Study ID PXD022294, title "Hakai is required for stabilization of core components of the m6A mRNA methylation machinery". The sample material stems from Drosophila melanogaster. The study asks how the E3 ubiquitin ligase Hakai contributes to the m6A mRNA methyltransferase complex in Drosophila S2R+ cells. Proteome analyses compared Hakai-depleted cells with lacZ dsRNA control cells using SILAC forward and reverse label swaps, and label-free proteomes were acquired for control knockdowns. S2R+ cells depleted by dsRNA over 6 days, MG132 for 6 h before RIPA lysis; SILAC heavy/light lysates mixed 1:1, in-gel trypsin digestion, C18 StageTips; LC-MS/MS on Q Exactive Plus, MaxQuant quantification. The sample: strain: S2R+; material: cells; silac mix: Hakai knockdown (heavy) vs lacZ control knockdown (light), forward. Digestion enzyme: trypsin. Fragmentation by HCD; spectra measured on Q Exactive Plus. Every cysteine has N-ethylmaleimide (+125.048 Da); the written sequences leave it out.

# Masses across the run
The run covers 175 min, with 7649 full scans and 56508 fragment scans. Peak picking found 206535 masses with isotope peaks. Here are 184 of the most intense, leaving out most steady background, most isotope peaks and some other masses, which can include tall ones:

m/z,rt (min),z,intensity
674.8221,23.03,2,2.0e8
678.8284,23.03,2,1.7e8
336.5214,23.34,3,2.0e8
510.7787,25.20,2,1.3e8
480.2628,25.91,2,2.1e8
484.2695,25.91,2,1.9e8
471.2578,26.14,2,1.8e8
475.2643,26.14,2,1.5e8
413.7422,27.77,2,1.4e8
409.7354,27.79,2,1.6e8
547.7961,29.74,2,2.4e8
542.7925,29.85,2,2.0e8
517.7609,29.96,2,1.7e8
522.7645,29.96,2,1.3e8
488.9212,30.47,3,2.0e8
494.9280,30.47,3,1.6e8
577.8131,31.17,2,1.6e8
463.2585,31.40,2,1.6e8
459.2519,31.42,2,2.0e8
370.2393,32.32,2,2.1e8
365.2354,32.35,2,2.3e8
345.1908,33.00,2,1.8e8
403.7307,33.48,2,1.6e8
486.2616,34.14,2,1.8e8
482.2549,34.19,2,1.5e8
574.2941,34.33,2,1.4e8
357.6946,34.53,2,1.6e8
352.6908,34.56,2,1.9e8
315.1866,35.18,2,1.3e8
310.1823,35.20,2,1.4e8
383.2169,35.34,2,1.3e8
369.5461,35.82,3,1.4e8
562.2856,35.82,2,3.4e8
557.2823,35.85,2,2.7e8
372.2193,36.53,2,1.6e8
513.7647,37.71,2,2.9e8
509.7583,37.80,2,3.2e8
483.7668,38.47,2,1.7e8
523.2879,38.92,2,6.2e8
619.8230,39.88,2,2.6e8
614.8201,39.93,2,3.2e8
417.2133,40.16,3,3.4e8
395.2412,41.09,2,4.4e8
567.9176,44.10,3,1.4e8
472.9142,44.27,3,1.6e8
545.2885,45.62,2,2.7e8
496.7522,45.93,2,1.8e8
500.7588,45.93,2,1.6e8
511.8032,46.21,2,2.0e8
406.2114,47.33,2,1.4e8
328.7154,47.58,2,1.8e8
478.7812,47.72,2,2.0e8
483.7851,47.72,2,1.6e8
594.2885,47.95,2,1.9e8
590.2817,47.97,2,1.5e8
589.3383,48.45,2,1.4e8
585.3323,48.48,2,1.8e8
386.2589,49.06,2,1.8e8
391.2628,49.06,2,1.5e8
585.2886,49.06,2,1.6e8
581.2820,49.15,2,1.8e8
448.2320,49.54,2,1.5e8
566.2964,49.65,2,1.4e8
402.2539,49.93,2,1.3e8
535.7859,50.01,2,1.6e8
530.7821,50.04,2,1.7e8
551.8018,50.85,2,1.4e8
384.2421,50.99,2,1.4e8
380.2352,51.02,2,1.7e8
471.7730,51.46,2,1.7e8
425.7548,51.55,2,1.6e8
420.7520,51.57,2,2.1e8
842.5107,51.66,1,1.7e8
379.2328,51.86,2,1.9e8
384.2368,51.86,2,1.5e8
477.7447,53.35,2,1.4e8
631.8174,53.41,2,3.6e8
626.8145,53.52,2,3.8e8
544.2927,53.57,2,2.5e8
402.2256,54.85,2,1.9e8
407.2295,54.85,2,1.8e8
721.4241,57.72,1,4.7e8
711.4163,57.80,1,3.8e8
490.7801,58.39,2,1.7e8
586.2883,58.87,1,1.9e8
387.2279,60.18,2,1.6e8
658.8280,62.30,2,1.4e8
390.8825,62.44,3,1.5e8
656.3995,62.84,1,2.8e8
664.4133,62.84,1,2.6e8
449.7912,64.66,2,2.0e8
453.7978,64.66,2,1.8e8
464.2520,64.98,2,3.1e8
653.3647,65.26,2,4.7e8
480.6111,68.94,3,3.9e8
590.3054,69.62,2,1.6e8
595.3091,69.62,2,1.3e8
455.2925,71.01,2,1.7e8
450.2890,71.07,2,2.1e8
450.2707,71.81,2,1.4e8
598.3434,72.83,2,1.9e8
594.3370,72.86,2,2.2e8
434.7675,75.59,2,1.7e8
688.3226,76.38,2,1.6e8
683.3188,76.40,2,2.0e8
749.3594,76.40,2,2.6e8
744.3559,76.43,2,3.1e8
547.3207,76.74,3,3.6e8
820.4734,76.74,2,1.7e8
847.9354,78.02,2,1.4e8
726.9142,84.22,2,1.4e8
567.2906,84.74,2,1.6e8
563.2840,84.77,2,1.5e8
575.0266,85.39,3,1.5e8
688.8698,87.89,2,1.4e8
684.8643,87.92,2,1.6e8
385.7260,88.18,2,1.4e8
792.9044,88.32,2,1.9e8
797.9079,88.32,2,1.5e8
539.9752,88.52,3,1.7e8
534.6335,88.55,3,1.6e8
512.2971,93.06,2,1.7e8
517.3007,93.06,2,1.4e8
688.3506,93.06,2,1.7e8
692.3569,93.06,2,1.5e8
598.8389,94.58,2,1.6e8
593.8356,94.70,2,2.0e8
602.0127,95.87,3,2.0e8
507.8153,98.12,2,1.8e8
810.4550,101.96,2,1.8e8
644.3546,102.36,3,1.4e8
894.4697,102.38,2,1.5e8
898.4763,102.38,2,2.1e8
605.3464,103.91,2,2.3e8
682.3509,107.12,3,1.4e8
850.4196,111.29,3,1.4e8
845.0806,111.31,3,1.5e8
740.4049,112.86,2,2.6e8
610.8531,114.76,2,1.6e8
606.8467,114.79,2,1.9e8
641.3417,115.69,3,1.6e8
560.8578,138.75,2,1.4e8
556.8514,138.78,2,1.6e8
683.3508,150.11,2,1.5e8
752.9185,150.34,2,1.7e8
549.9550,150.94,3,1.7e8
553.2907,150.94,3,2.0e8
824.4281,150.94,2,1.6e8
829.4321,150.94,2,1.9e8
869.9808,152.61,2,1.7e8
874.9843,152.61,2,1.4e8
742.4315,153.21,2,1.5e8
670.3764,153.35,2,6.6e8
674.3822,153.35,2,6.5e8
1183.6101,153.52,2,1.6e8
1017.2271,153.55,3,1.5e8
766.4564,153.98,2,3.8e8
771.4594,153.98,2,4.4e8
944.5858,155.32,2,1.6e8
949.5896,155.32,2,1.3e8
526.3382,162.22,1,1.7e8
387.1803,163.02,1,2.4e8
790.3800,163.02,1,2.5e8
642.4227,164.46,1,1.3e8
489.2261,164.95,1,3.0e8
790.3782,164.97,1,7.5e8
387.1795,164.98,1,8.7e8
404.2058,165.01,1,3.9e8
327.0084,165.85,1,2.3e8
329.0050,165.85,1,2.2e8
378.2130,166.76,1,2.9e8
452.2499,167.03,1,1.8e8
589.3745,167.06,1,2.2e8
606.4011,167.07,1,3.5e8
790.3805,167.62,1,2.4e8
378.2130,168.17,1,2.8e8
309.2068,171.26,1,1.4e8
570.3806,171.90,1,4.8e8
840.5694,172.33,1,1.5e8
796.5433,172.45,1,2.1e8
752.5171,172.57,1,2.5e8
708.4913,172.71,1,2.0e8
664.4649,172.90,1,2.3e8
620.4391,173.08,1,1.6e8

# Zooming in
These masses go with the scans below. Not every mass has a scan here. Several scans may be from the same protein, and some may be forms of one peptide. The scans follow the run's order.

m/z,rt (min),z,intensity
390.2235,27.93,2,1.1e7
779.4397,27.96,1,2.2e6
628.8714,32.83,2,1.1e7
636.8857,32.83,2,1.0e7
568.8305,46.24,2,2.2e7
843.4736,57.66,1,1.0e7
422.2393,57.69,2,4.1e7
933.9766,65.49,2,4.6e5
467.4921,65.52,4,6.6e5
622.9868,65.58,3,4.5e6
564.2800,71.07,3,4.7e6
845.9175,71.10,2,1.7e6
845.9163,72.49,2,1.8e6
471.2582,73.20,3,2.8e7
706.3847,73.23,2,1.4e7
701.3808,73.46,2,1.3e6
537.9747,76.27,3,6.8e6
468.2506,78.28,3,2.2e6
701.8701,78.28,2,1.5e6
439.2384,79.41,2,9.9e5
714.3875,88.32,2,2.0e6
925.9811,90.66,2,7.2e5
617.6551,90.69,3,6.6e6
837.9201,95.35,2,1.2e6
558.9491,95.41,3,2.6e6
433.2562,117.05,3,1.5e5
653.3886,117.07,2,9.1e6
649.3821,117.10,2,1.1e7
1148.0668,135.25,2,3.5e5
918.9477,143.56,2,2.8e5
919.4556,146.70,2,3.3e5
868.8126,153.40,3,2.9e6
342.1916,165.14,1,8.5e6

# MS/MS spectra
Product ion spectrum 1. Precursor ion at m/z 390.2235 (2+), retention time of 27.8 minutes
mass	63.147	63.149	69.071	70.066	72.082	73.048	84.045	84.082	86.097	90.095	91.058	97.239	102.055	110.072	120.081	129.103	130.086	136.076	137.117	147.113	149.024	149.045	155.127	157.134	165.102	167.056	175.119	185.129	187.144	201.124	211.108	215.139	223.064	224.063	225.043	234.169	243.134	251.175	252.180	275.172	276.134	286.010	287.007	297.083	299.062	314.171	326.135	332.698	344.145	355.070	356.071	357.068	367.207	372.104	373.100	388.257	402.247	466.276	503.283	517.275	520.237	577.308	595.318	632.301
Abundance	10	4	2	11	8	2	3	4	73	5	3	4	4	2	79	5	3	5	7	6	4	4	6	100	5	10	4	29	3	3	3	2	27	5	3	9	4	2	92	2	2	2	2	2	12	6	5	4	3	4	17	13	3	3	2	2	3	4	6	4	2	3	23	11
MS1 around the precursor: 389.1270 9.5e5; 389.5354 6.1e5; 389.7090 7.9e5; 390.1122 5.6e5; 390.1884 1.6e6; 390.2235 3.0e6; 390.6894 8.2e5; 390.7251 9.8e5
Assignment: AIEVDPK(+8)
Chance of being right: 99%
Lower-ranked matches: none
Peak identities:
155.127  y1+
252.180  y2+
367.207  y3+
466.276  y4+
595.318  y5+
185.129  b2+
314.171  b3+
137.117  y1-H2O+
234.169  y2-H2O+
577.308  y5-H2O+
157.134  a2+
215.139  internal IE-CO
243.134  internal IE
326.135  internal EVD-H2O
344.145  internal EVD
70.066  imm P
72.082  imm V
84.045  imm E-H2O
86.097  imm L/I
102.055  imm E

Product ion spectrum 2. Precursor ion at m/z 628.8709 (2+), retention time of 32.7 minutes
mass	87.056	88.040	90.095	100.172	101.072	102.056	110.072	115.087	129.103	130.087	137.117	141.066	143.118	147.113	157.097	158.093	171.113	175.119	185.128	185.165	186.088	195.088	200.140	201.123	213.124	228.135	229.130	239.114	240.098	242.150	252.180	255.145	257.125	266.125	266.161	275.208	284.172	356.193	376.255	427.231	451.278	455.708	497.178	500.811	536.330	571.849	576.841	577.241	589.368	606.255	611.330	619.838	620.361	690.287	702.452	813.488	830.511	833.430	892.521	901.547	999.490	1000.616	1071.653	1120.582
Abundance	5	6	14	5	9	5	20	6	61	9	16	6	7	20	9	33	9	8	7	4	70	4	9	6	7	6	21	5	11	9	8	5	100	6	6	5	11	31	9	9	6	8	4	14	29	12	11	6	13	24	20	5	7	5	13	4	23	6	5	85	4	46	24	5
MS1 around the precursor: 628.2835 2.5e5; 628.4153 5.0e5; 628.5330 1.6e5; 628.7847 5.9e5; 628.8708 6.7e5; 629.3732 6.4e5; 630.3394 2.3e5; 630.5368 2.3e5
Assignment: NAAVAQINVTKK
Chance of being right: 99%
Lower-ranked matches: none
Peak identities:
147.113  y1+
275.208  y2+
376.255  y3+
589.368  y5+
702.452  y6+
830.511  y7+
901.547  y8+
451.278  y8++
1000.616  y9+
500.811  y9++
1071.653  y10+
536.330  y10++
571.849  y11++
186.088  b2+
257.125  b3+
356.193  b4+
427.231  b5+
129.103  y1-H2O+
130.087  y1-NH3+
813.488  y7-NH3+
239.114  b3-H2O+
240.098  b3-NH3+
87.056  a1+
158.093  a2+
229.130  a3+
620.361  prec-NH3++
143.118  internal AV-CO
171.113  internal AV
200.140  internal IN-CO
201.123  internal VT
228.135  internal IN
242.150  internal QI
101.072  imm Q

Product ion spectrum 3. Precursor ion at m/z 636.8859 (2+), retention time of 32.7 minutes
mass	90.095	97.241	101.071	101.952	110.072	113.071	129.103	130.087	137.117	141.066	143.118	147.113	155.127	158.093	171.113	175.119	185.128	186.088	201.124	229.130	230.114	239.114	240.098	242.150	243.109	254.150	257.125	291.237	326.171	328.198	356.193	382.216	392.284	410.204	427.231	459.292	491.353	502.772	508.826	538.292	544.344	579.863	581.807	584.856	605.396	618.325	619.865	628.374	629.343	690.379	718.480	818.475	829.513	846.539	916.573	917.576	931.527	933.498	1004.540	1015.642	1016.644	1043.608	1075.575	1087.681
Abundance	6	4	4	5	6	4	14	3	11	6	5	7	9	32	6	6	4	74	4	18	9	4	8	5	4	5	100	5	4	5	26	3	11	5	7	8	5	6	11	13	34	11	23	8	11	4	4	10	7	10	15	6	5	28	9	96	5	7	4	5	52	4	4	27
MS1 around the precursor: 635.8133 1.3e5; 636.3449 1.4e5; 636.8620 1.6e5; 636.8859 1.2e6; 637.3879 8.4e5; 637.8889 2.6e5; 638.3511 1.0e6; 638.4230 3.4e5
Against scan 2, the neutral mass is about 16.03 Da heavier. Recurring here: scan 2's b2+, b3+, b4+ and b5+. Shifted by that mass: that scan's y2+ to 291.237, y3+ to 392.284, y5+ to 605.396, y6+ to 718.480, y7+ to 846.539.
Assignment: NAAVAQINVTK(+8)K(+8)
Chance of being right: 99%
Lower-ranked matches: none
Peak identities:
155.127  y1+
291.237  y2+
392.284  y3+
491.353  y4+
605.396  y5+
718.480  y6+
846.539  y7+
917.576  y8+
459.292  y8++
1016.644  y9+
508.826  y9++
1087.681  y10+
544.344  y10++
579.863  y11++
186.088  b2+
257.125  b3+
356.193  b4+
427.231  b5+
137.117  y1-H2O+
829.513  y7-NH3+
239.114  b3-H2O+
240.098  b3-NH3+
410.204  b5-NH3+
158.093  a2+
229.130  a3+
328.198  a4+
628.374  prec-NH3++
143.118  internal AV-CO
171.113  internal AV
201.124  internal VT
242.150  internal QI
101.071  imm Q

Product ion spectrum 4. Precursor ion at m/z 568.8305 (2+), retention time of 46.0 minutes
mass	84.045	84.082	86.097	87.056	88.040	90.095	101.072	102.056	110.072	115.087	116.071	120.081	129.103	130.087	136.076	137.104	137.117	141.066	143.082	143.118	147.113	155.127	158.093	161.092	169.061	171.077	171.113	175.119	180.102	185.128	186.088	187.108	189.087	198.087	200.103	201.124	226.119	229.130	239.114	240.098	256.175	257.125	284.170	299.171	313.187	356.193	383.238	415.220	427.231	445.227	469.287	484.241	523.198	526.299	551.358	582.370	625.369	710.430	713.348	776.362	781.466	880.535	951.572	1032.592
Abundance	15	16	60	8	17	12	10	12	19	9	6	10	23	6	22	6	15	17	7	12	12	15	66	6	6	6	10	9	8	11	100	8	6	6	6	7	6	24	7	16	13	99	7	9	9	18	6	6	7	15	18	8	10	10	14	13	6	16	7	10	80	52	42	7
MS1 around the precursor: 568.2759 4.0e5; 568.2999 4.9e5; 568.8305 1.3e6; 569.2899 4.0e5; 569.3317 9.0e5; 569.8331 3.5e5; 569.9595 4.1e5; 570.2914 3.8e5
Against scan 3, this peptide measures about 136.11 Da lighter. The peaks in common include that scan's b2+, b3+, b4+, b5+ and y1+. Moved by the same mass: scan 3's y3+ to 256.175 (y2+ here), y5+ to 469.287 (y4+ here), y6+ to 582.370 (y5+ here), y7+ to 710.430 (y6+ here), y8+ to 781.466 (y7+ here).
Assignment: NAAVAQINVTK(+8)
Chance of being right: 99%
Lower-ranked matches: none
Peak identities:
155.127  y1+
256.175  y2+
469.287  y4+
582.370  y5+
710.430  y6+
781.466  y7+
880.535  y8+
951.572  y9+
186.088  b2+
257.125  b3+
356.193  b4+
427.231  b5+
137.117  y1-H2O+
169.061  b2-NH3+
239.114  b3-H2O+
240.098  b3-NH3+
87.056  a1+
158.093  a2+
229.130  a3+
115.087  internal AA-CO
143.082  internal AA
143.118  internal AV-CO
171.113  internal AV
200.103  internal AQ
201.124  internal VT
299.171  internal VAQ
313.187  internal AQI
84.045  imm Q-NH3
86.097  imm L/I
101.072  imm Q

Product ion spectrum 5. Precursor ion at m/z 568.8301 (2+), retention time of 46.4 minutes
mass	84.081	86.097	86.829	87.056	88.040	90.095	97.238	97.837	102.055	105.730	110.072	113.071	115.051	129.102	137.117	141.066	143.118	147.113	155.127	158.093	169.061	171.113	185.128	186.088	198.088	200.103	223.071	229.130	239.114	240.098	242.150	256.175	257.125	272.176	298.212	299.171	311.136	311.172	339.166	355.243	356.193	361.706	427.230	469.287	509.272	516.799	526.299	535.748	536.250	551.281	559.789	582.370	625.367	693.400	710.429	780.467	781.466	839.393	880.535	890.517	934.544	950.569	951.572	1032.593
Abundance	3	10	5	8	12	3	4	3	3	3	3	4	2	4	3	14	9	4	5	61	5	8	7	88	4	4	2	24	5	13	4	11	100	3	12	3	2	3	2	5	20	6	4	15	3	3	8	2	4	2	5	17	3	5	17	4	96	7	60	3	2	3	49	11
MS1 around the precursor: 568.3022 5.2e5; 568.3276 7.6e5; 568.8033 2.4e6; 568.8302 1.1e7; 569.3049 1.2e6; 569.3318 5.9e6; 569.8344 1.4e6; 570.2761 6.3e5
Same precursor as scan 4 and at about the same time. Shared peaks include scan 4's y1+, y2+, y4+, y5+, y6+, y7+, y8+ and y9+.
Assignment: NAAVAQINVTK(+8)
Chance of being right: 99%
Lower-ranked matches: none
Peak identities:
155.127  y1+
256.175  y2+
355.243  y3+
469.287  y4+
582.370  y5+
710.429  y6+
781.466  y7+
880.535  y8+
951.572  y9+
186.088  b2+
257.125  b3+
356.193  b4+
427.230  b5+
137.117  y1-H2O+
693.400  y6-NH3+
934.544  y9-NH3+
169.061  b2-NH3+
239.114  b3-H2O+
240.098  b3-NH3+
339.166  b4-NH3+
87.056  a1+
158.093  a2+
229.130  a3+
143.118  internal AV-CO
171.113  internal AV
200.103  internal AQ
242.150  internal QI
299.171  internal VAQ
86.097  imm L/I

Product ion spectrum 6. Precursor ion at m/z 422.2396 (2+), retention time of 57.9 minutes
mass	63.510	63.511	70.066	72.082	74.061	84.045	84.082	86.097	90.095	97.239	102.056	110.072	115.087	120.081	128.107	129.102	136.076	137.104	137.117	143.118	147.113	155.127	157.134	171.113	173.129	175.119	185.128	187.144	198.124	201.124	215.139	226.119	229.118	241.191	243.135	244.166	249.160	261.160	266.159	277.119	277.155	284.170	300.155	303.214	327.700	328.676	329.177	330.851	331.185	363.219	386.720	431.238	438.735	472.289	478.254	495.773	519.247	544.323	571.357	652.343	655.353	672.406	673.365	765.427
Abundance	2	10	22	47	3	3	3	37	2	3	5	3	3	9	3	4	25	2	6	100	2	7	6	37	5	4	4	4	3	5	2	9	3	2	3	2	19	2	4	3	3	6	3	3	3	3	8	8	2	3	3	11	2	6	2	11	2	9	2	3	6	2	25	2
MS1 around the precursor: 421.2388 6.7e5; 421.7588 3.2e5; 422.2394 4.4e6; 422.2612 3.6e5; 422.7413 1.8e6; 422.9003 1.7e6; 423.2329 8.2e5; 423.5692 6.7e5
Assignment: AVELFEK(+8)
Chance of being right: 99%
Lower-ranked matches: none
Peak identities:
155.127  y1+
284.170  y2+
431.238  y3+
544.323  y4+
673.365  y5+
386.720  y6++
171.113  b2+
300.155  b3+
137.117  y1-H2O+
266.159  y2-H2O+
655.353  y5-H2O+
328.676  y5-NH3++
143.118  a2+
201.124  internal VE-CO
215.139  internal EL-CO
229.118  internal VE
243.135  internal EL
261.160  internal LF
277.119  internal FE
519.247  internal ELFE
72.082  imm V
84.045  imm E-H2O
86.097  imm L/I
102.056  imm E
120.081  imm F

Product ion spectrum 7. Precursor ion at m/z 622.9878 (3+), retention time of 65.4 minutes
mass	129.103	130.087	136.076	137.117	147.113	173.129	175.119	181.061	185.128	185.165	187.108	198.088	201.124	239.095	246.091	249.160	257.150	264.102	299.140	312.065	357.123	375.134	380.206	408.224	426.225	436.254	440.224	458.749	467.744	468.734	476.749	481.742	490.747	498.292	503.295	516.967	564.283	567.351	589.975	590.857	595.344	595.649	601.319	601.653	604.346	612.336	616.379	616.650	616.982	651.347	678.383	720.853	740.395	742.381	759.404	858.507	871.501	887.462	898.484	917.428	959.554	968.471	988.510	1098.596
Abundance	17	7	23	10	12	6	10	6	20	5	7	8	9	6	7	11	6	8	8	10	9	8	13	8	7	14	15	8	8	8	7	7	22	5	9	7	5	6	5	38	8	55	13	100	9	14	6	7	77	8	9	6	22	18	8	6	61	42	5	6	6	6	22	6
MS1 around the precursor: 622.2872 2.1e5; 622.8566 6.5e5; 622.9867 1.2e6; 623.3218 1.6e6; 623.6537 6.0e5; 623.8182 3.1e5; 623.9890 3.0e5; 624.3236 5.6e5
Assignment: R(+10)LESVM(ox)HTFQNAIER(+10)
Chance of being right: 99%
Lower-ranked matches: none
Peak identities:
185.128  y1+
498.292  y4+
612.336  y5+
740.395  y6+
887.462  y7+
988.510  y8+
595.344  b5+
742.381  b6+
440.224  b7++
490.747  b8++
564.283  b9++
720.853  b12++
678.383  b6-CH4SO+
481.742  b8-H2O++
567.351  a5+
601.653  prec-CH4SO+++
616.982  prec-H2O+++

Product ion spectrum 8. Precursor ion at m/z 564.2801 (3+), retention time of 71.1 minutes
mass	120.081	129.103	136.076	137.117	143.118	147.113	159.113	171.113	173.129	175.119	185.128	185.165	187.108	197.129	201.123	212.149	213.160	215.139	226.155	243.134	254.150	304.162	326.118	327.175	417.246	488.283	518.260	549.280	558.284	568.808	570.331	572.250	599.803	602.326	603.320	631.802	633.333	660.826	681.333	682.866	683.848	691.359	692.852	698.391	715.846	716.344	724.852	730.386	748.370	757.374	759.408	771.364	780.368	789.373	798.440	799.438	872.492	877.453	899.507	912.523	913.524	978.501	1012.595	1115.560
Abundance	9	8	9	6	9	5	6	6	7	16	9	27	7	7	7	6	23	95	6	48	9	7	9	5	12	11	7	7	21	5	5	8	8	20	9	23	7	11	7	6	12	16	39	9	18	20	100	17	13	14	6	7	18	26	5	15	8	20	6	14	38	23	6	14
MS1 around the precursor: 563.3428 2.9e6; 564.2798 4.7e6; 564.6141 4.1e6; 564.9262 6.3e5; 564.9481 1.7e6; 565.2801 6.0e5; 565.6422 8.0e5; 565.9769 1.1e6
Assignment: LESVM(ox)HTFQNAIER
Chance of being right: 99%
Lower-ranked matches: none
Peak identities:
175.119  y1+
304.162  y2+
417.246  y3+
488.283  y4+
602.326  y5+
730.386  y6+
877.453  y7+
978.501  y8+
1115.560  y9+
558.284  y9++
631.802  y10++
681.333  y11++
724.852  y12++
789.373  y13++
243.134  b2+
549.280  y9-H2O++
599.803  y10-CH4SO++
692.852  y12-CH4SO++
715.846  y12-H2O++
716.344  y12-NH3++
757.374  y13-CH4SO++
780.368  y13-H2O++
215.139  a2+
159.113  internal SV-CO
185.128  internal AI
187.108  internal SV
120.081  imm F

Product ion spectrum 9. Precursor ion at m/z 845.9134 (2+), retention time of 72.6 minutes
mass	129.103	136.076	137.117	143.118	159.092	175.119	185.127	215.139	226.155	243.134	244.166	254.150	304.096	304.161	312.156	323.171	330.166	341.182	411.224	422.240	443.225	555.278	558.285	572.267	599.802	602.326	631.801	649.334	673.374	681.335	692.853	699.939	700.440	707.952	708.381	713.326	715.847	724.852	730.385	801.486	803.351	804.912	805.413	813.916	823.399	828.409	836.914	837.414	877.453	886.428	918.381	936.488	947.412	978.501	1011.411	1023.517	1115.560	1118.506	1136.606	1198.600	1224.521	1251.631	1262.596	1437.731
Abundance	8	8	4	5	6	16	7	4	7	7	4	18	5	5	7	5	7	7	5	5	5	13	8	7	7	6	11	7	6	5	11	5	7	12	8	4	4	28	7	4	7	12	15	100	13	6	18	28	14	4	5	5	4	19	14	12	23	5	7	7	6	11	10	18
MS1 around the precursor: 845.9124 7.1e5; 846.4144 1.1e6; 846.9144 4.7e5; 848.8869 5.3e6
The same neutral mass as scan 8, at another charge, but 2 min later. The peaks in common include scan 8's y6+, y7+, y8+, y9+, y9++, y10++, y11++ and y12++.
Assignment: LESVM(ox)HTFQNAIER
Chance of being right: 99%
Lower-ranked matches: none
Peak identities:
175.119  y1+
304.161  y2+
602.326  y5+
730.385  y6+
877.453  y7+
978.501  y8+
1115.560  y9+
558.285  y9++
1262.596  y10+
631.801  y10++
681.335  y11++
724.852  y12++
243.134  b2+
330.166  b3+
713.326  b6+
1198.600  y10-CH4SO+
599.802  y10-CH4SO++
649.334  y11-CH4SO++
692.853  y12-CH4SO++
715.847  y12-H2O++
312.156  b3-H2O+
411.224  b4-H2O+
215.139  a2+
813.916  prec-CH4SO++
836.914  prec-H2O++
837.414  prec-H2O++ isotope

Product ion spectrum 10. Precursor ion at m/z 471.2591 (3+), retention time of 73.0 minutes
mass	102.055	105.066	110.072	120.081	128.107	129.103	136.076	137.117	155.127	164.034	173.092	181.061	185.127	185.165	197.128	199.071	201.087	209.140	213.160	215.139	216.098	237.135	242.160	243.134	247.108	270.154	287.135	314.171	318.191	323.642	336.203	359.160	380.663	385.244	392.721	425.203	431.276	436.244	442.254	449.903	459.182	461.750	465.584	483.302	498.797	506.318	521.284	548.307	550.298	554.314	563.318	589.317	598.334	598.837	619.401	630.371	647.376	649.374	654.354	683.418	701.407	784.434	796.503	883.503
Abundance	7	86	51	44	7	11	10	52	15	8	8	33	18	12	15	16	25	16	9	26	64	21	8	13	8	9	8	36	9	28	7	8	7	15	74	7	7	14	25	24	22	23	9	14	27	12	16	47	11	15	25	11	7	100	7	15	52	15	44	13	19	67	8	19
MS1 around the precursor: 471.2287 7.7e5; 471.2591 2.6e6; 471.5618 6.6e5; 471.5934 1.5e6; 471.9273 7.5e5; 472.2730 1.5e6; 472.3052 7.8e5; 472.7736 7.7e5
Assignment: SQAELVHVYSLR(+10)
Chance of being right: 99%
Lower-ranked matches: none
Peak identities:
185.127  y1+
385.244  y3+
548.307  y4+
647.376  y5+
784.434  y6+
392.721  y6++
883.503  y7+
442.254  y7++
498.797  y8++
563.318  y9++
598.837  y10++
216.098  b2+
287.135  b3+
554.314  y9-H2O++
654.354  y11-NH3++
199.071  b2-NH3+
465.584  prec-NH3+++
173.092  internal AE-CO
185.165  internal LV-CO
201.087  internal AE
209.140  internal VH-CO
213.160  internal LV
215.139  internal EL-CO
237.135  internal VH
243.134  internal EL
314.171  internal AEL
336.203  internal VHV
102.055  imm E
110.072  imm H
136.076  imm Y

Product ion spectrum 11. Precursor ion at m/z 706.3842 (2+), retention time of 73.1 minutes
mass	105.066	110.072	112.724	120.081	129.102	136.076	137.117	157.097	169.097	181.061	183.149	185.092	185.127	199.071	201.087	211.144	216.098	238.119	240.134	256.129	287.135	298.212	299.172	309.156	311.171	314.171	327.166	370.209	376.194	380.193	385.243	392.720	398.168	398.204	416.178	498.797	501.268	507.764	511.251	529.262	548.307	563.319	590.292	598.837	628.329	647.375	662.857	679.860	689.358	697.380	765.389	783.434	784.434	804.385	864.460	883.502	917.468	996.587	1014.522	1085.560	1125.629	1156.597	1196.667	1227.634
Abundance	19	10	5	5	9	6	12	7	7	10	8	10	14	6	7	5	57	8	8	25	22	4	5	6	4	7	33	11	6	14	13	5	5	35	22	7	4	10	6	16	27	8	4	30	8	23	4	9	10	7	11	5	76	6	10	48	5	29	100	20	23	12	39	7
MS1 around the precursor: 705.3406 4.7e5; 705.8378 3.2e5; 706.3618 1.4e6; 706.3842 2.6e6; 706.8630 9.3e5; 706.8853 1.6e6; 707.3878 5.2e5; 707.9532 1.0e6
The same neutral mass as scan 10, at another charge and at about the same time. Recurring here: that scan's y4+, y5+, y6+, y6++, y7+, y8++, y9++ and y10++.
Assignment: SQAELVHVYSLR(+10)
Chance of being right: 99%
Lower-ranked matches: none
Peak identities:
185.127  y1+
298.212  y2+
385.243  y3+
548.307  y4+
647.375  y5+
784.434  y6+
392.720  y6++
883.502  y7+
996.587  y8+
498.797  y8++
1125.629  y9+
563.319  y9++
1196.667  y10+
598.837  y10++
216.098  b2+
287.135  b3+
416.178  b4+
529.262  b5+
628.329  b6+
765.389  b7+
864.460  b8+
1227.634  b11+
199.071  b2-NH3+
398.168  b4-H2O+
511.251  b5-H2O+
501.268  a5+
697.380  prec-H2O++
201.087  internal AE
314.171  internal AEL
110.072  imm H
136.076  imm Y

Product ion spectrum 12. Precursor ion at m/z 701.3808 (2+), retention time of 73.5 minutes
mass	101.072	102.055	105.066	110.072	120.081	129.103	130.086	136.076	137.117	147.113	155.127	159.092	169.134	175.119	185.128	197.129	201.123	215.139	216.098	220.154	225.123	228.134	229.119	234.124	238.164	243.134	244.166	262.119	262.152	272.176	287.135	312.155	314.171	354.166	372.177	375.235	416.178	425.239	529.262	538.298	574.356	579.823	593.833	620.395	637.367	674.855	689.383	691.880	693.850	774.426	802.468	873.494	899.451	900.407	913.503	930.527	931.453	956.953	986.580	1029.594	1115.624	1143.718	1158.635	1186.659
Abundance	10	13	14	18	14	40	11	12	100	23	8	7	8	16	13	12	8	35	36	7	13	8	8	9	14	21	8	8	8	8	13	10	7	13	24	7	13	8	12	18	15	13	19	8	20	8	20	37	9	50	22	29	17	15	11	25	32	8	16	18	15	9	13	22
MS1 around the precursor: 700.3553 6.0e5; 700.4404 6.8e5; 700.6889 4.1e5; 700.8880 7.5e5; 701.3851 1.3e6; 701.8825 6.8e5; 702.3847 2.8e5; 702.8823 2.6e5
Against scan 11, this peptide measures about 10.01 Da lighter. The peaks in common include that scan's b2+, b3+, b4+ and b5+. Moved by the same mass: scan 11's y1+ to 175.119, y3+ to 375.235, y4+ to 538.298, y5+ to 637.367, y6+ to 774.426.
Assignment: SQAELVHVYSLR
Chance of being right: 99%
Lower-ranked matches: none
Peak identities:
175.119  y1+
375.235  y3+
538.298  y4+
637.367  y5+
774.426  y6+
873.494  y7+
986.580  y8+
1115.624  y9+
1186.659  y10+
593.833  y10++
216.098  b2+
287.135  b3+
416.178  b4+
529.262  b5+
314.171  internal AEL
101.072  imm Q
102.055  imm E
110.072  imm H
136.076  imm Y

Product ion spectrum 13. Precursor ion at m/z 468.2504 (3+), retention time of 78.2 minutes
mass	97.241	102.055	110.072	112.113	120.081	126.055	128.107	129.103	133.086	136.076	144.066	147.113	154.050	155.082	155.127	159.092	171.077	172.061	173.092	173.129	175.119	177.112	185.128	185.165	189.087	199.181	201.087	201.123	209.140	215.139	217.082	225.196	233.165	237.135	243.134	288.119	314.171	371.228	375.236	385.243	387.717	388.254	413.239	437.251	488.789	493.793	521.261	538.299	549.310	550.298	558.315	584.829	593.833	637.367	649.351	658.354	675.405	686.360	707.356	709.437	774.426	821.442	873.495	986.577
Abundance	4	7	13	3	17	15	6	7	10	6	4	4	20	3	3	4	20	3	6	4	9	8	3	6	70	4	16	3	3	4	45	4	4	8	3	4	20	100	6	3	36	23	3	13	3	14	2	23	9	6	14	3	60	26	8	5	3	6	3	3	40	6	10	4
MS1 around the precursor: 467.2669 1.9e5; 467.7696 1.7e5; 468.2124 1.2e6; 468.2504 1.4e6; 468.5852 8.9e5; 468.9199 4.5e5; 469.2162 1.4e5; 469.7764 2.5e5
Relative to scan 12, this peptide measures about 0.98 Da heavier. Shared peaks include scan 12's y1+, y3+, y4+, y5+, y6+, y7+, y8+ and y10++. Shifted by that mass: that scan's b2+ to 217.082, b3+ to 288.119.
Assignment: SQ(deam)AELVHVYSLR
Chance of being right: 99%
Lower-ranked matches: none
Peak identities:
175.119  y1+
375.236  y3+
538.299  y4+
637.367  y5+
774.426  y6+
387.717  y6++
873.495  y7+
437.251  y7++
986.577  y8+
493.793  y8++
558.315  y9++
593.833  y10++
658.354  y11++
217.082  b2+
288.119  b3+
549.310  y9-H2O++
584.829  y10-H2O++
649.351  y11-H2O++
189.087  a2+
173.092  internal Q(deam)A-CO
173.129  internal SL-CO
201.087  internal Q(deam)A
201.123  internal SL
209.140  internal VH-CO
215.139  internal EL-CO
237.135  internal VH
243.134  internal EL
314.171  internal AEL
413.239  internal AELV
102.055  imm E
110.072  imm H
136.076  imm Y

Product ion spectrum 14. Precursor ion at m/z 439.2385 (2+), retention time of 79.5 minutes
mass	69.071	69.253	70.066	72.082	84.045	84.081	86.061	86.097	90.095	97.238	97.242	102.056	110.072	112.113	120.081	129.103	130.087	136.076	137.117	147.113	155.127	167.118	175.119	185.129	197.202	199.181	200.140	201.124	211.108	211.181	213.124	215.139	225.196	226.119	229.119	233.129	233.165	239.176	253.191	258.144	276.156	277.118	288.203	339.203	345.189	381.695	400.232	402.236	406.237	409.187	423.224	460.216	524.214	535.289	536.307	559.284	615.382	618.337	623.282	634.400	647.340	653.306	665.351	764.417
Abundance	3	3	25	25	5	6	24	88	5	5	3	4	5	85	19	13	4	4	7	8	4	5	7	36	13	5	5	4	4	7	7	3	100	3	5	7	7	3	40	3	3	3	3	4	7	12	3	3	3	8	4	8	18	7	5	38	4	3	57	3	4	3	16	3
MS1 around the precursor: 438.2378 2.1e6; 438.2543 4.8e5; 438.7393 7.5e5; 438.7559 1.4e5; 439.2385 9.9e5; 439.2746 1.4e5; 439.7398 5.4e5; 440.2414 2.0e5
Assignment: (ac)-AVELFEK
Chance of being right: 70%
Lower-ranked matches: none
Peak identities:
147.113  y1+
276.156  y2+
423.224  y3+
536.307  y4+
665.351  y5+
764.417  y6+
213.124  b2+
129.103  y1-H2O+
130.087  y1-NH3+
258.144  y2-H2O+
647.340  y5-H2O+
86.061  a1+
185.129  a2+
72.082  imm V
84.045  imm E-H2O
84.081  imm K-NH3
86.097  imm L/I
102.056  imm E
120.081  imm F

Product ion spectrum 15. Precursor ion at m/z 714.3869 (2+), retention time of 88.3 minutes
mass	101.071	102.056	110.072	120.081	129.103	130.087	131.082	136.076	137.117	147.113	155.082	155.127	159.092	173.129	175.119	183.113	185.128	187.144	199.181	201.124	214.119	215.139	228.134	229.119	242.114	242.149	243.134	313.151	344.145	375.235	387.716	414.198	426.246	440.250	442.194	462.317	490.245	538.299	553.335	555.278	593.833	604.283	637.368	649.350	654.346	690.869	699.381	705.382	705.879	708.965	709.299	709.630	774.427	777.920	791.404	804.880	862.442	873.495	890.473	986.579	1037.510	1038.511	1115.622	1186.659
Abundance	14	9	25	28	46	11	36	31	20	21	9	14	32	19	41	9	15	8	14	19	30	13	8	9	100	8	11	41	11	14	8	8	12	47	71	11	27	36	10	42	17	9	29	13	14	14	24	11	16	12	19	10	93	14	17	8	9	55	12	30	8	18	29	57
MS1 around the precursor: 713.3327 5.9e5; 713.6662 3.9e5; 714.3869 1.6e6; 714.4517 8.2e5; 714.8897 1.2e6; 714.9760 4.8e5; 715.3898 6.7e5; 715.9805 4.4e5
Relative to scan 12, the neutral mass is about 26.01 Da heavier. Shared peaks include that scan's y4+, y5+, y6+, y7+, y8+, y9+, y10+ and y10++. Shifted by that mass: that scan's b2+ to 242.114, b3+ to 313.151, b4+ to 442.194, b5+ to 555.278.
Assignment: (+26)-SQAELVHVYSLR
Chance of being right: 90%
Lower-ranked matches: none
Peak identities:
175.119  y1+
375.235  y3+
538.299  y4+
637.368  y5+
774.427  y6+
387.716  y6++
873.495  y7+
986.579  y8+
1115.622  y9+
1186.659  y10+
593.833  y10++
242.114  b2+
313.151  b3+
442.194  b4+
555.278  b5+
654.346  b6+
791.404  b7+
890.473  b8+
649.350  y11-NH3++
214.119  a2+
414.198  a4+
705.382  prec-H2O++
705.879  prec-NH3++
173.129  internal SL-CO
183.113  internal SL-H2O
201.124  internal SL
215.139  internal EL-CO
243.134  internal EL
101.071  imm Q
102.056  imm E
110.072  imm H
136.076  imm Y

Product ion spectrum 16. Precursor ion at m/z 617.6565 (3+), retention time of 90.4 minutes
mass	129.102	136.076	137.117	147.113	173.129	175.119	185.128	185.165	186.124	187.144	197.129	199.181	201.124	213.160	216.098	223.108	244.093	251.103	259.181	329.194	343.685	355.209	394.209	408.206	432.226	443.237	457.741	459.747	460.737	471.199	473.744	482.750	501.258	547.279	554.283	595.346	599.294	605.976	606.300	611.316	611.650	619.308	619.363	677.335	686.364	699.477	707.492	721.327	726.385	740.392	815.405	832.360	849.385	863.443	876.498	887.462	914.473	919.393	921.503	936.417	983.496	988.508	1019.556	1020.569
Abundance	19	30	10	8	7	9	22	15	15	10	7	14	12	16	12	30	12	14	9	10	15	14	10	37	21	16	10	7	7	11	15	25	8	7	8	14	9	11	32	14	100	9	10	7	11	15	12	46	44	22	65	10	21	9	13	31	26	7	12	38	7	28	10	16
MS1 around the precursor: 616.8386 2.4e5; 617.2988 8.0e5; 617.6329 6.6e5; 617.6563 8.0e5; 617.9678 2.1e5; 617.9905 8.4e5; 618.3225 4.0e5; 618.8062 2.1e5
Compared with scan 7, this peptide measures about 15.99 Da lighter. Recurring here: scan 7's b5+, y1+, y6+, y7+ and y8+. Moved by the same mass, divided by the ion's charge: scan 7's b6+ to 726.385, b7++ to 432.226, b8++ to 482.750.
Assignment: R(+10)LESVMHTFQNAIER(+10)
Chance of being right: 99%
Lower-ranked matches: none
Peak identities:
185.128  y1+
740.392  y6+
887.462  y7+
988.508  y8+
595.346  b5+
726.385  b6+
863.443  b7+
432.226  b7++
482.750  b8++
677.335  b11++
554.283  y9-H2O++
473.744  b8-H2O++
547.279  b9-H2O++
611.650  prec-H2O+++

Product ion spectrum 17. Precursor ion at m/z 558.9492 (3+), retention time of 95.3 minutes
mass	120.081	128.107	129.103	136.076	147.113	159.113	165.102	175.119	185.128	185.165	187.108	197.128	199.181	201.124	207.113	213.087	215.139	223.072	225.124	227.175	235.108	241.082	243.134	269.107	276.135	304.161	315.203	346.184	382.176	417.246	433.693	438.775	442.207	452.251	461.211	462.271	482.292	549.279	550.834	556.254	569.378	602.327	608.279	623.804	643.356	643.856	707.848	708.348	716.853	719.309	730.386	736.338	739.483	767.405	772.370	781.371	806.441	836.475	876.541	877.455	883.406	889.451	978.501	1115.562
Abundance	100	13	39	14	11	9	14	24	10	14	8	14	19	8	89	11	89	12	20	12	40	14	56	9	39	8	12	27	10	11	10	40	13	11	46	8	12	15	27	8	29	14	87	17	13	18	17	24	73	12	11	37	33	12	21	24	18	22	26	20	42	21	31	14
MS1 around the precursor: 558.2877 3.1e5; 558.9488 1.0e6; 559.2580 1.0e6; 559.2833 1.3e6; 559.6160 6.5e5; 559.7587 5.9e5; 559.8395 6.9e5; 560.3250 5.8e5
Compared with scan 9, the neutral mass is about 15.99 Da lighter. Recurring here: that scan's b2+, y1+, y2+, y5+, y6+, y7+, y8+ and y9+. Moved by the same mass, divided by the ion's charge: that scan's y10++ to 623.804, y12++ to 716.853.
Assignment: LESVMHTFQNAIER
Chance of being right: 99%
Lower-ranked matches: none
Peak identities:
175.119  y1+
304.161  y2+
417.246  y3+
602.327  y5+
730.386  y6+
877.455  y7+
978.501  y8+
1115.562  y9+
623.804  y10++
716.853  y12++
781.371  y13++
243.134  b2+
549.279  y9-H2O++
707.848  y12-H2O++
708.348  y12-NH3++
772.370  y13-H2O++
225.124  b2-H2O+
215.139  a2+
120.081  imm F

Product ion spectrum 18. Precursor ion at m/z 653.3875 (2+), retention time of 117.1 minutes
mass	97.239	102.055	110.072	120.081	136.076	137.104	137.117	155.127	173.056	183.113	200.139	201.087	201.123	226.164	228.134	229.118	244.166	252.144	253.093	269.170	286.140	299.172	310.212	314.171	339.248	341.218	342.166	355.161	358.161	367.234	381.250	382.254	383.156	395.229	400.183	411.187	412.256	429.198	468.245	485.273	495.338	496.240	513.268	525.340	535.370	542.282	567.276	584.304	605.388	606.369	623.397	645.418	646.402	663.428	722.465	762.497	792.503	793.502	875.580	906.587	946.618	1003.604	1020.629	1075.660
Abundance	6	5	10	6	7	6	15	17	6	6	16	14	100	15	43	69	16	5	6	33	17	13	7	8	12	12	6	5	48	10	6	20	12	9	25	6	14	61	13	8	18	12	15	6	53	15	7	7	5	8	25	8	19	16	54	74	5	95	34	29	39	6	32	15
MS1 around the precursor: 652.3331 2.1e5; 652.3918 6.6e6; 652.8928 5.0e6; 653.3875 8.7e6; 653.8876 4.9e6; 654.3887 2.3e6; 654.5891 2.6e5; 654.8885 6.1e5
Assignment: GDINLAVQLLNK(+8)
Chance of being right: 99%
Lower-ranked matches: none
Peak identities:
155.127  y1+
269.170  y2+
382.254  y3+
495.338  y4+
623.397  y5+
722.465  y6+
793.502  y7+
906.587  y8+
1020.629  y9+
173.056  b2+
286.140  b3+
400.183  b4+
513.268  b5+
584.304  b6+
137.117  y1-H2O+
252.144  y2-NH3+
606.369  y5-NH3+
1003.604  y9-NH3+
383.156  b4-NH3+
496.240  b5-NH3+
567.276  b6-NH3+
485.273  a5+
299.172  internal NLA
341.218  internal INL
412.256  internal INLA

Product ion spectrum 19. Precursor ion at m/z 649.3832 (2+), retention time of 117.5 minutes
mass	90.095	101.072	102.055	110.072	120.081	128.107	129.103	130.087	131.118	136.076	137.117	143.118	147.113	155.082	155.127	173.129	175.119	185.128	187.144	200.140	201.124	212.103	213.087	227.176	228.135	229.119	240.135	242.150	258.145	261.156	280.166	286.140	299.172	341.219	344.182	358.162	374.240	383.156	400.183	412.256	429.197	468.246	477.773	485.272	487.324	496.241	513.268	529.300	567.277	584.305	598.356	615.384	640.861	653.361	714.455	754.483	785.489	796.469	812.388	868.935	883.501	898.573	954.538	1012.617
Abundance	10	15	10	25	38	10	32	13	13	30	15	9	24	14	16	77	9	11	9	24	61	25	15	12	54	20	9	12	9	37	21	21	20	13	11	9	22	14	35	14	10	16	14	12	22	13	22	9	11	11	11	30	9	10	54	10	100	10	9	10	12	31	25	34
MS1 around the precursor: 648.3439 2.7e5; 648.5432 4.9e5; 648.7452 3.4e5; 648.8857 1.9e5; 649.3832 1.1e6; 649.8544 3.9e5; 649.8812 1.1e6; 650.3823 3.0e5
Relative to scan 18, the neutral mass is about 8.01 Da lighter. The peaks in common include scan 18's b3+, b4+, b5+ and b6+. Moved by the same mass: that scan's y1+ to 147.113, y2+ to 261.156, y3+ to 374.240, y4+ to 487.324, y5+ to 615.384.
Assignment: GDINLAVQLLNK
Chance of being right: 90%
Lower-ranked matches: none
Peak identities:
147.113  y1+
261.156  y2+
374.240  y3+
487.324  y4+
615.384  y5+
714.455  y6+
785.489  y7+
898.573  y8+
1012.617  y9+
286.140  b3+
400.183  b4+
513.268  b5+
584.305  b6+
129.103  y1-H2O+
130.087  y1-NH3+
598.356  y5-NH3+
383.156  b4-NH3+
496.241  b5-NH3+
567.277  b6-NH3+
258.145  a3+
485.272  a5+
640.861  prec-NH3++
299.172  internal NLA
341.219  internal INL
412.256  internal INLA
101.072  imm Q

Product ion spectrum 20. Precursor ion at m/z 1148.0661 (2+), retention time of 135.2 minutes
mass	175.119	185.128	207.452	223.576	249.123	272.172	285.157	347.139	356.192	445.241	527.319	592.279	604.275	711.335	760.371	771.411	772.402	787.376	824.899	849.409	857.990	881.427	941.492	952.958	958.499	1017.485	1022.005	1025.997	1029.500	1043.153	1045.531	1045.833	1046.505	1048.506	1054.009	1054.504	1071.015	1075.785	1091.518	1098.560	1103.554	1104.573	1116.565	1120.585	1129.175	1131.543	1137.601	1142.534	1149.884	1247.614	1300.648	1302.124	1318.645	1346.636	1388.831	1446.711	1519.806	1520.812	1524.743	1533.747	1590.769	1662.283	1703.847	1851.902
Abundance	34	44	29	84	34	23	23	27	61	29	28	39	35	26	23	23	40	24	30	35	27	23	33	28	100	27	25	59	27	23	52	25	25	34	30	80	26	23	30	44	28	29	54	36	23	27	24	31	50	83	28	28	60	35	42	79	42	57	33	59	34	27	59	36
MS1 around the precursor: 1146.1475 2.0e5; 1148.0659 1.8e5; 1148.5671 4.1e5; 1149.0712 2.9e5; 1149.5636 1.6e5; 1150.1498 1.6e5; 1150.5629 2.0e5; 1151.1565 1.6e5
Assignment: KLGIDMNSVSAMAQSGLM(ox)AQGVA
Chance of being right: 99%
Lower-ranked matches: none
Peak identities:
445.241  y5+
592.279  y6+
849.409  y9+
1048.506  y11+
527.319  b5+
772.402  b7+
958.499  b9+
1045.531  b10+
1116.565  b11+
1247.614  b12+
1318.645  b13+
1446.711  b14+
1533.747  b15+
1590.769  b16+
1703.847  b17+
1054.009  b21++
1103.554  b22++
356.192  y4-H2O+
941.492  b9-NH3+
1098.560  b11-H2O+
1300.648  b13-H2O+
787.376  b16-NH3++
952.958  b19-NH3++
285.157  internal QGV
347.139  internal M(ox)AQ

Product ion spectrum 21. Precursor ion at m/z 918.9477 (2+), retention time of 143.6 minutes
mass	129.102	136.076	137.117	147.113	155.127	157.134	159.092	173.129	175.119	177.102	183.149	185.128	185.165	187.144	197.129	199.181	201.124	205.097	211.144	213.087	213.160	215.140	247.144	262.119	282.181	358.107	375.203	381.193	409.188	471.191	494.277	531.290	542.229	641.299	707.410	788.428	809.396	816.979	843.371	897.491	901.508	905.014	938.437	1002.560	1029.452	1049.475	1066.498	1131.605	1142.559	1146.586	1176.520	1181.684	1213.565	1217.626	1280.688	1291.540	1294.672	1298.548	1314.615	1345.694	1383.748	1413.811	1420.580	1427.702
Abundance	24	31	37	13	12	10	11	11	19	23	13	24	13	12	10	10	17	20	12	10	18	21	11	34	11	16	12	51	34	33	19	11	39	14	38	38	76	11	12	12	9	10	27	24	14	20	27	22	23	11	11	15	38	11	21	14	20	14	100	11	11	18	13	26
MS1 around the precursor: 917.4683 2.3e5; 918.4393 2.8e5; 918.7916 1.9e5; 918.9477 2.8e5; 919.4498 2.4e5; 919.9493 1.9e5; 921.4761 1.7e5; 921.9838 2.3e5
Assignment: CELAYETLGTVEVQR picked at isotope +1
Chance of being right: 99%
Lower-ranked matches: none
Peak identities:
175.119  y1+
531.290  y4+
788.428  y7+
901.508  y8+
1002.560  y9+
1131.605  y10+
1294.672  y11+
358.107  b2+
471.191  b3+
542.229  b4+
136.076  imm Y

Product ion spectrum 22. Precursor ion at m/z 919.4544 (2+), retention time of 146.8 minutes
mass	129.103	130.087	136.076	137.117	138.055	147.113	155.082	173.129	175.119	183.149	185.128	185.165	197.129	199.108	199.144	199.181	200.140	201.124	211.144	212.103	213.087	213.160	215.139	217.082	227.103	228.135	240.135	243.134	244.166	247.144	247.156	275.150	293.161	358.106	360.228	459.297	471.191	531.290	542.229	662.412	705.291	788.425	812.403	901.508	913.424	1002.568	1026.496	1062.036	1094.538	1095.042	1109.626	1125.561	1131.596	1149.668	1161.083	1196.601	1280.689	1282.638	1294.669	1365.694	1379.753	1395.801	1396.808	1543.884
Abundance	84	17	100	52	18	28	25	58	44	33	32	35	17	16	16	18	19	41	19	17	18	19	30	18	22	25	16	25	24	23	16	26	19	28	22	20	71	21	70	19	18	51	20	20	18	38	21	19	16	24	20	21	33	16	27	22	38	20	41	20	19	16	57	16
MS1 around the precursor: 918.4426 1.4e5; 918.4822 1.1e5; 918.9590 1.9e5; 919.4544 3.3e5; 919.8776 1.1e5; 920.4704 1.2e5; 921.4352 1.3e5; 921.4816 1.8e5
Assignment: CELAYETLGTVEVQR picked at isotope +2
Chance of being right: 99%
Lower-ranked matches: none
Peak identities:
175.119  y1+
531.290  y4+
788.425  y7+
901.508  y8+
1002.568  y9+
1131.596  y10+
1294.669  y11+
1365.694  y12+
358.106  b2+
471.191  b3+
542.229  b4+
705.291  b5+
136.076  imm Y

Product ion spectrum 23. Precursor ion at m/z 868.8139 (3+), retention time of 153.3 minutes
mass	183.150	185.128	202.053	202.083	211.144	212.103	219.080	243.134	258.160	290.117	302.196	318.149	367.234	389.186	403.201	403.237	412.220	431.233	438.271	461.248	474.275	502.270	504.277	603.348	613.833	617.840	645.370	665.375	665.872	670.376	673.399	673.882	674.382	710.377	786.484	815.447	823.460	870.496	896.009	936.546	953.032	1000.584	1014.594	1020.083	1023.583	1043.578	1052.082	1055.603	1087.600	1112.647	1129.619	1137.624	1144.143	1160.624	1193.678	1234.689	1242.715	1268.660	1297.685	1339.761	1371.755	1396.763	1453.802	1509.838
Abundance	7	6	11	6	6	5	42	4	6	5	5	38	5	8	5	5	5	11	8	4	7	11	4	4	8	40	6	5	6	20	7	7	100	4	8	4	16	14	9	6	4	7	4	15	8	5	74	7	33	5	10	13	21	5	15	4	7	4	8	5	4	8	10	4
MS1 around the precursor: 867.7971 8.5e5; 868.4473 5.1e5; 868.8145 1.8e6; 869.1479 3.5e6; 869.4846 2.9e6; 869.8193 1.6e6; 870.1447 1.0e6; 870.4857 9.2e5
Assignment: AM(ox)VLAPTNPALIVHQAIM(ox)VLQWR
Chance of being right: 90%
Lower-ranked matches: none
Peak identities:
1160.624  y9+
1297.685  y10+
1396.763  y11+
1509.838  y12+
896.009  y15++
953.032  y16++
1052.082  y18++
1087.600  y19++
1144.143  y20++
1193.678  y21++
219.080  b2+
318.149  b3+
431.233  b4+
502.270  b5+
1020.083  y18-CH4SO++
1043.578  y18-NH3++
1055.603  y19-CH4SO++
367.234  b4-CH4SO+
438.271  b5-CH4SO+
403.237  a4+
474.275  a5+
185.128  internal LA
212.103  internal NP

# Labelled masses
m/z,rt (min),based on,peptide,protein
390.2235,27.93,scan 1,AIEVDPK(+8),Tom70
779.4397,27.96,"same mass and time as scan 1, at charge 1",AIEVDPK(+8),Tom70
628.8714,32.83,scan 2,NAAVAQINVTKK,Tom70
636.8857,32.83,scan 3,NAAVAQINVTK(+8)K(+8),Tom70
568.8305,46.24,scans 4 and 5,NAAVAQINVTK(+8),Tom70
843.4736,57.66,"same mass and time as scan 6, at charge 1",AVELFEK(+8),Tom70
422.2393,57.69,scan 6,AVELFEK(+8),Tom70
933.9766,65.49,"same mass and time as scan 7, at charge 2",R(+10)LESVM(ox)HTFQNAIER(+10),Tom70
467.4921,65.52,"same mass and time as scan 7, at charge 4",R(+10)LESVM(ox)HTFQNAIER(+10),Tom70
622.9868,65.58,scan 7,R(+10)LESVM(ox)HTFQNAIER(+10),Tom70
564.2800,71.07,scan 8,LESVM(ox)HTFQNAIER,Tom70
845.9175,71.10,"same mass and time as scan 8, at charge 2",LESVM(ox)HTFQNAIER,Tom70
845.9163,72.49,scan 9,LESVM(ox)HTFQNAIER,Tom70
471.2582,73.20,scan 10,SQAELVHVYSLR(+10),Tom70
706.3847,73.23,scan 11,SQAELVHVYSLR(+10),Tom70
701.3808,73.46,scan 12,SQAELVHVYSLR,Tom70
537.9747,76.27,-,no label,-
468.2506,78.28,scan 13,SQ(deam)AELVHVYSLR,Tom70
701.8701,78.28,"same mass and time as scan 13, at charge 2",SQ(deam)AELVHVYSLR,Tom70
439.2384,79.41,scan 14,(ac)-AVELFEK (uncertain),"Tom70, if the peptide is right"
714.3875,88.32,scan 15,(+26)-SQAELVHVYSLR,Tom70
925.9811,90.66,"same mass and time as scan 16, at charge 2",R(+10)LESVMHTFQNAIER(+10),Tom70
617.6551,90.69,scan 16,R(+10)LESVMHTFQNAIER(+10),Tom70
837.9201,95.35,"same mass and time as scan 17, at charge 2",LESVMHTFQNAIER,Tom70
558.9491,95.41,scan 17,LESVMHTFQNAIER,Tom70
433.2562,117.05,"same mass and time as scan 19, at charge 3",GDINLAVQLLNK,Tom70
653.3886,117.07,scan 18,GDINLAVQLLNK(+8),Tom70
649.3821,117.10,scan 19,GDINLAVQLLNK,Tom70
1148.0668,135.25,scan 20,KLGIDMNSVSAMAQSGLM(ox)AQGVA,Tom70
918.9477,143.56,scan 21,CELAYETLGTVEVQR picked at isotope +1,Tom70
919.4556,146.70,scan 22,CELAYETLGTVEVQR picked at isotope +2,Tom70
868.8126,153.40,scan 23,AM(ox)VLAPTNPALIVHQAIM(ox)VLQWR,Tom70
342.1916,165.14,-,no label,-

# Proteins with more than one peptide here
- Scans 1, 2, 3, 4, 5, 6, 7, 8, 9, 10, 11, 12, 13, 15, 16, 17, 18, 19, 20, 21, 22 and 23: 11 peptides of RE66761p (Tom70, Q8MT29). These scans cover residues 424-438, 469-525, 531-537 and 544-589 of its 589 residues. Scan 14 may belong here too.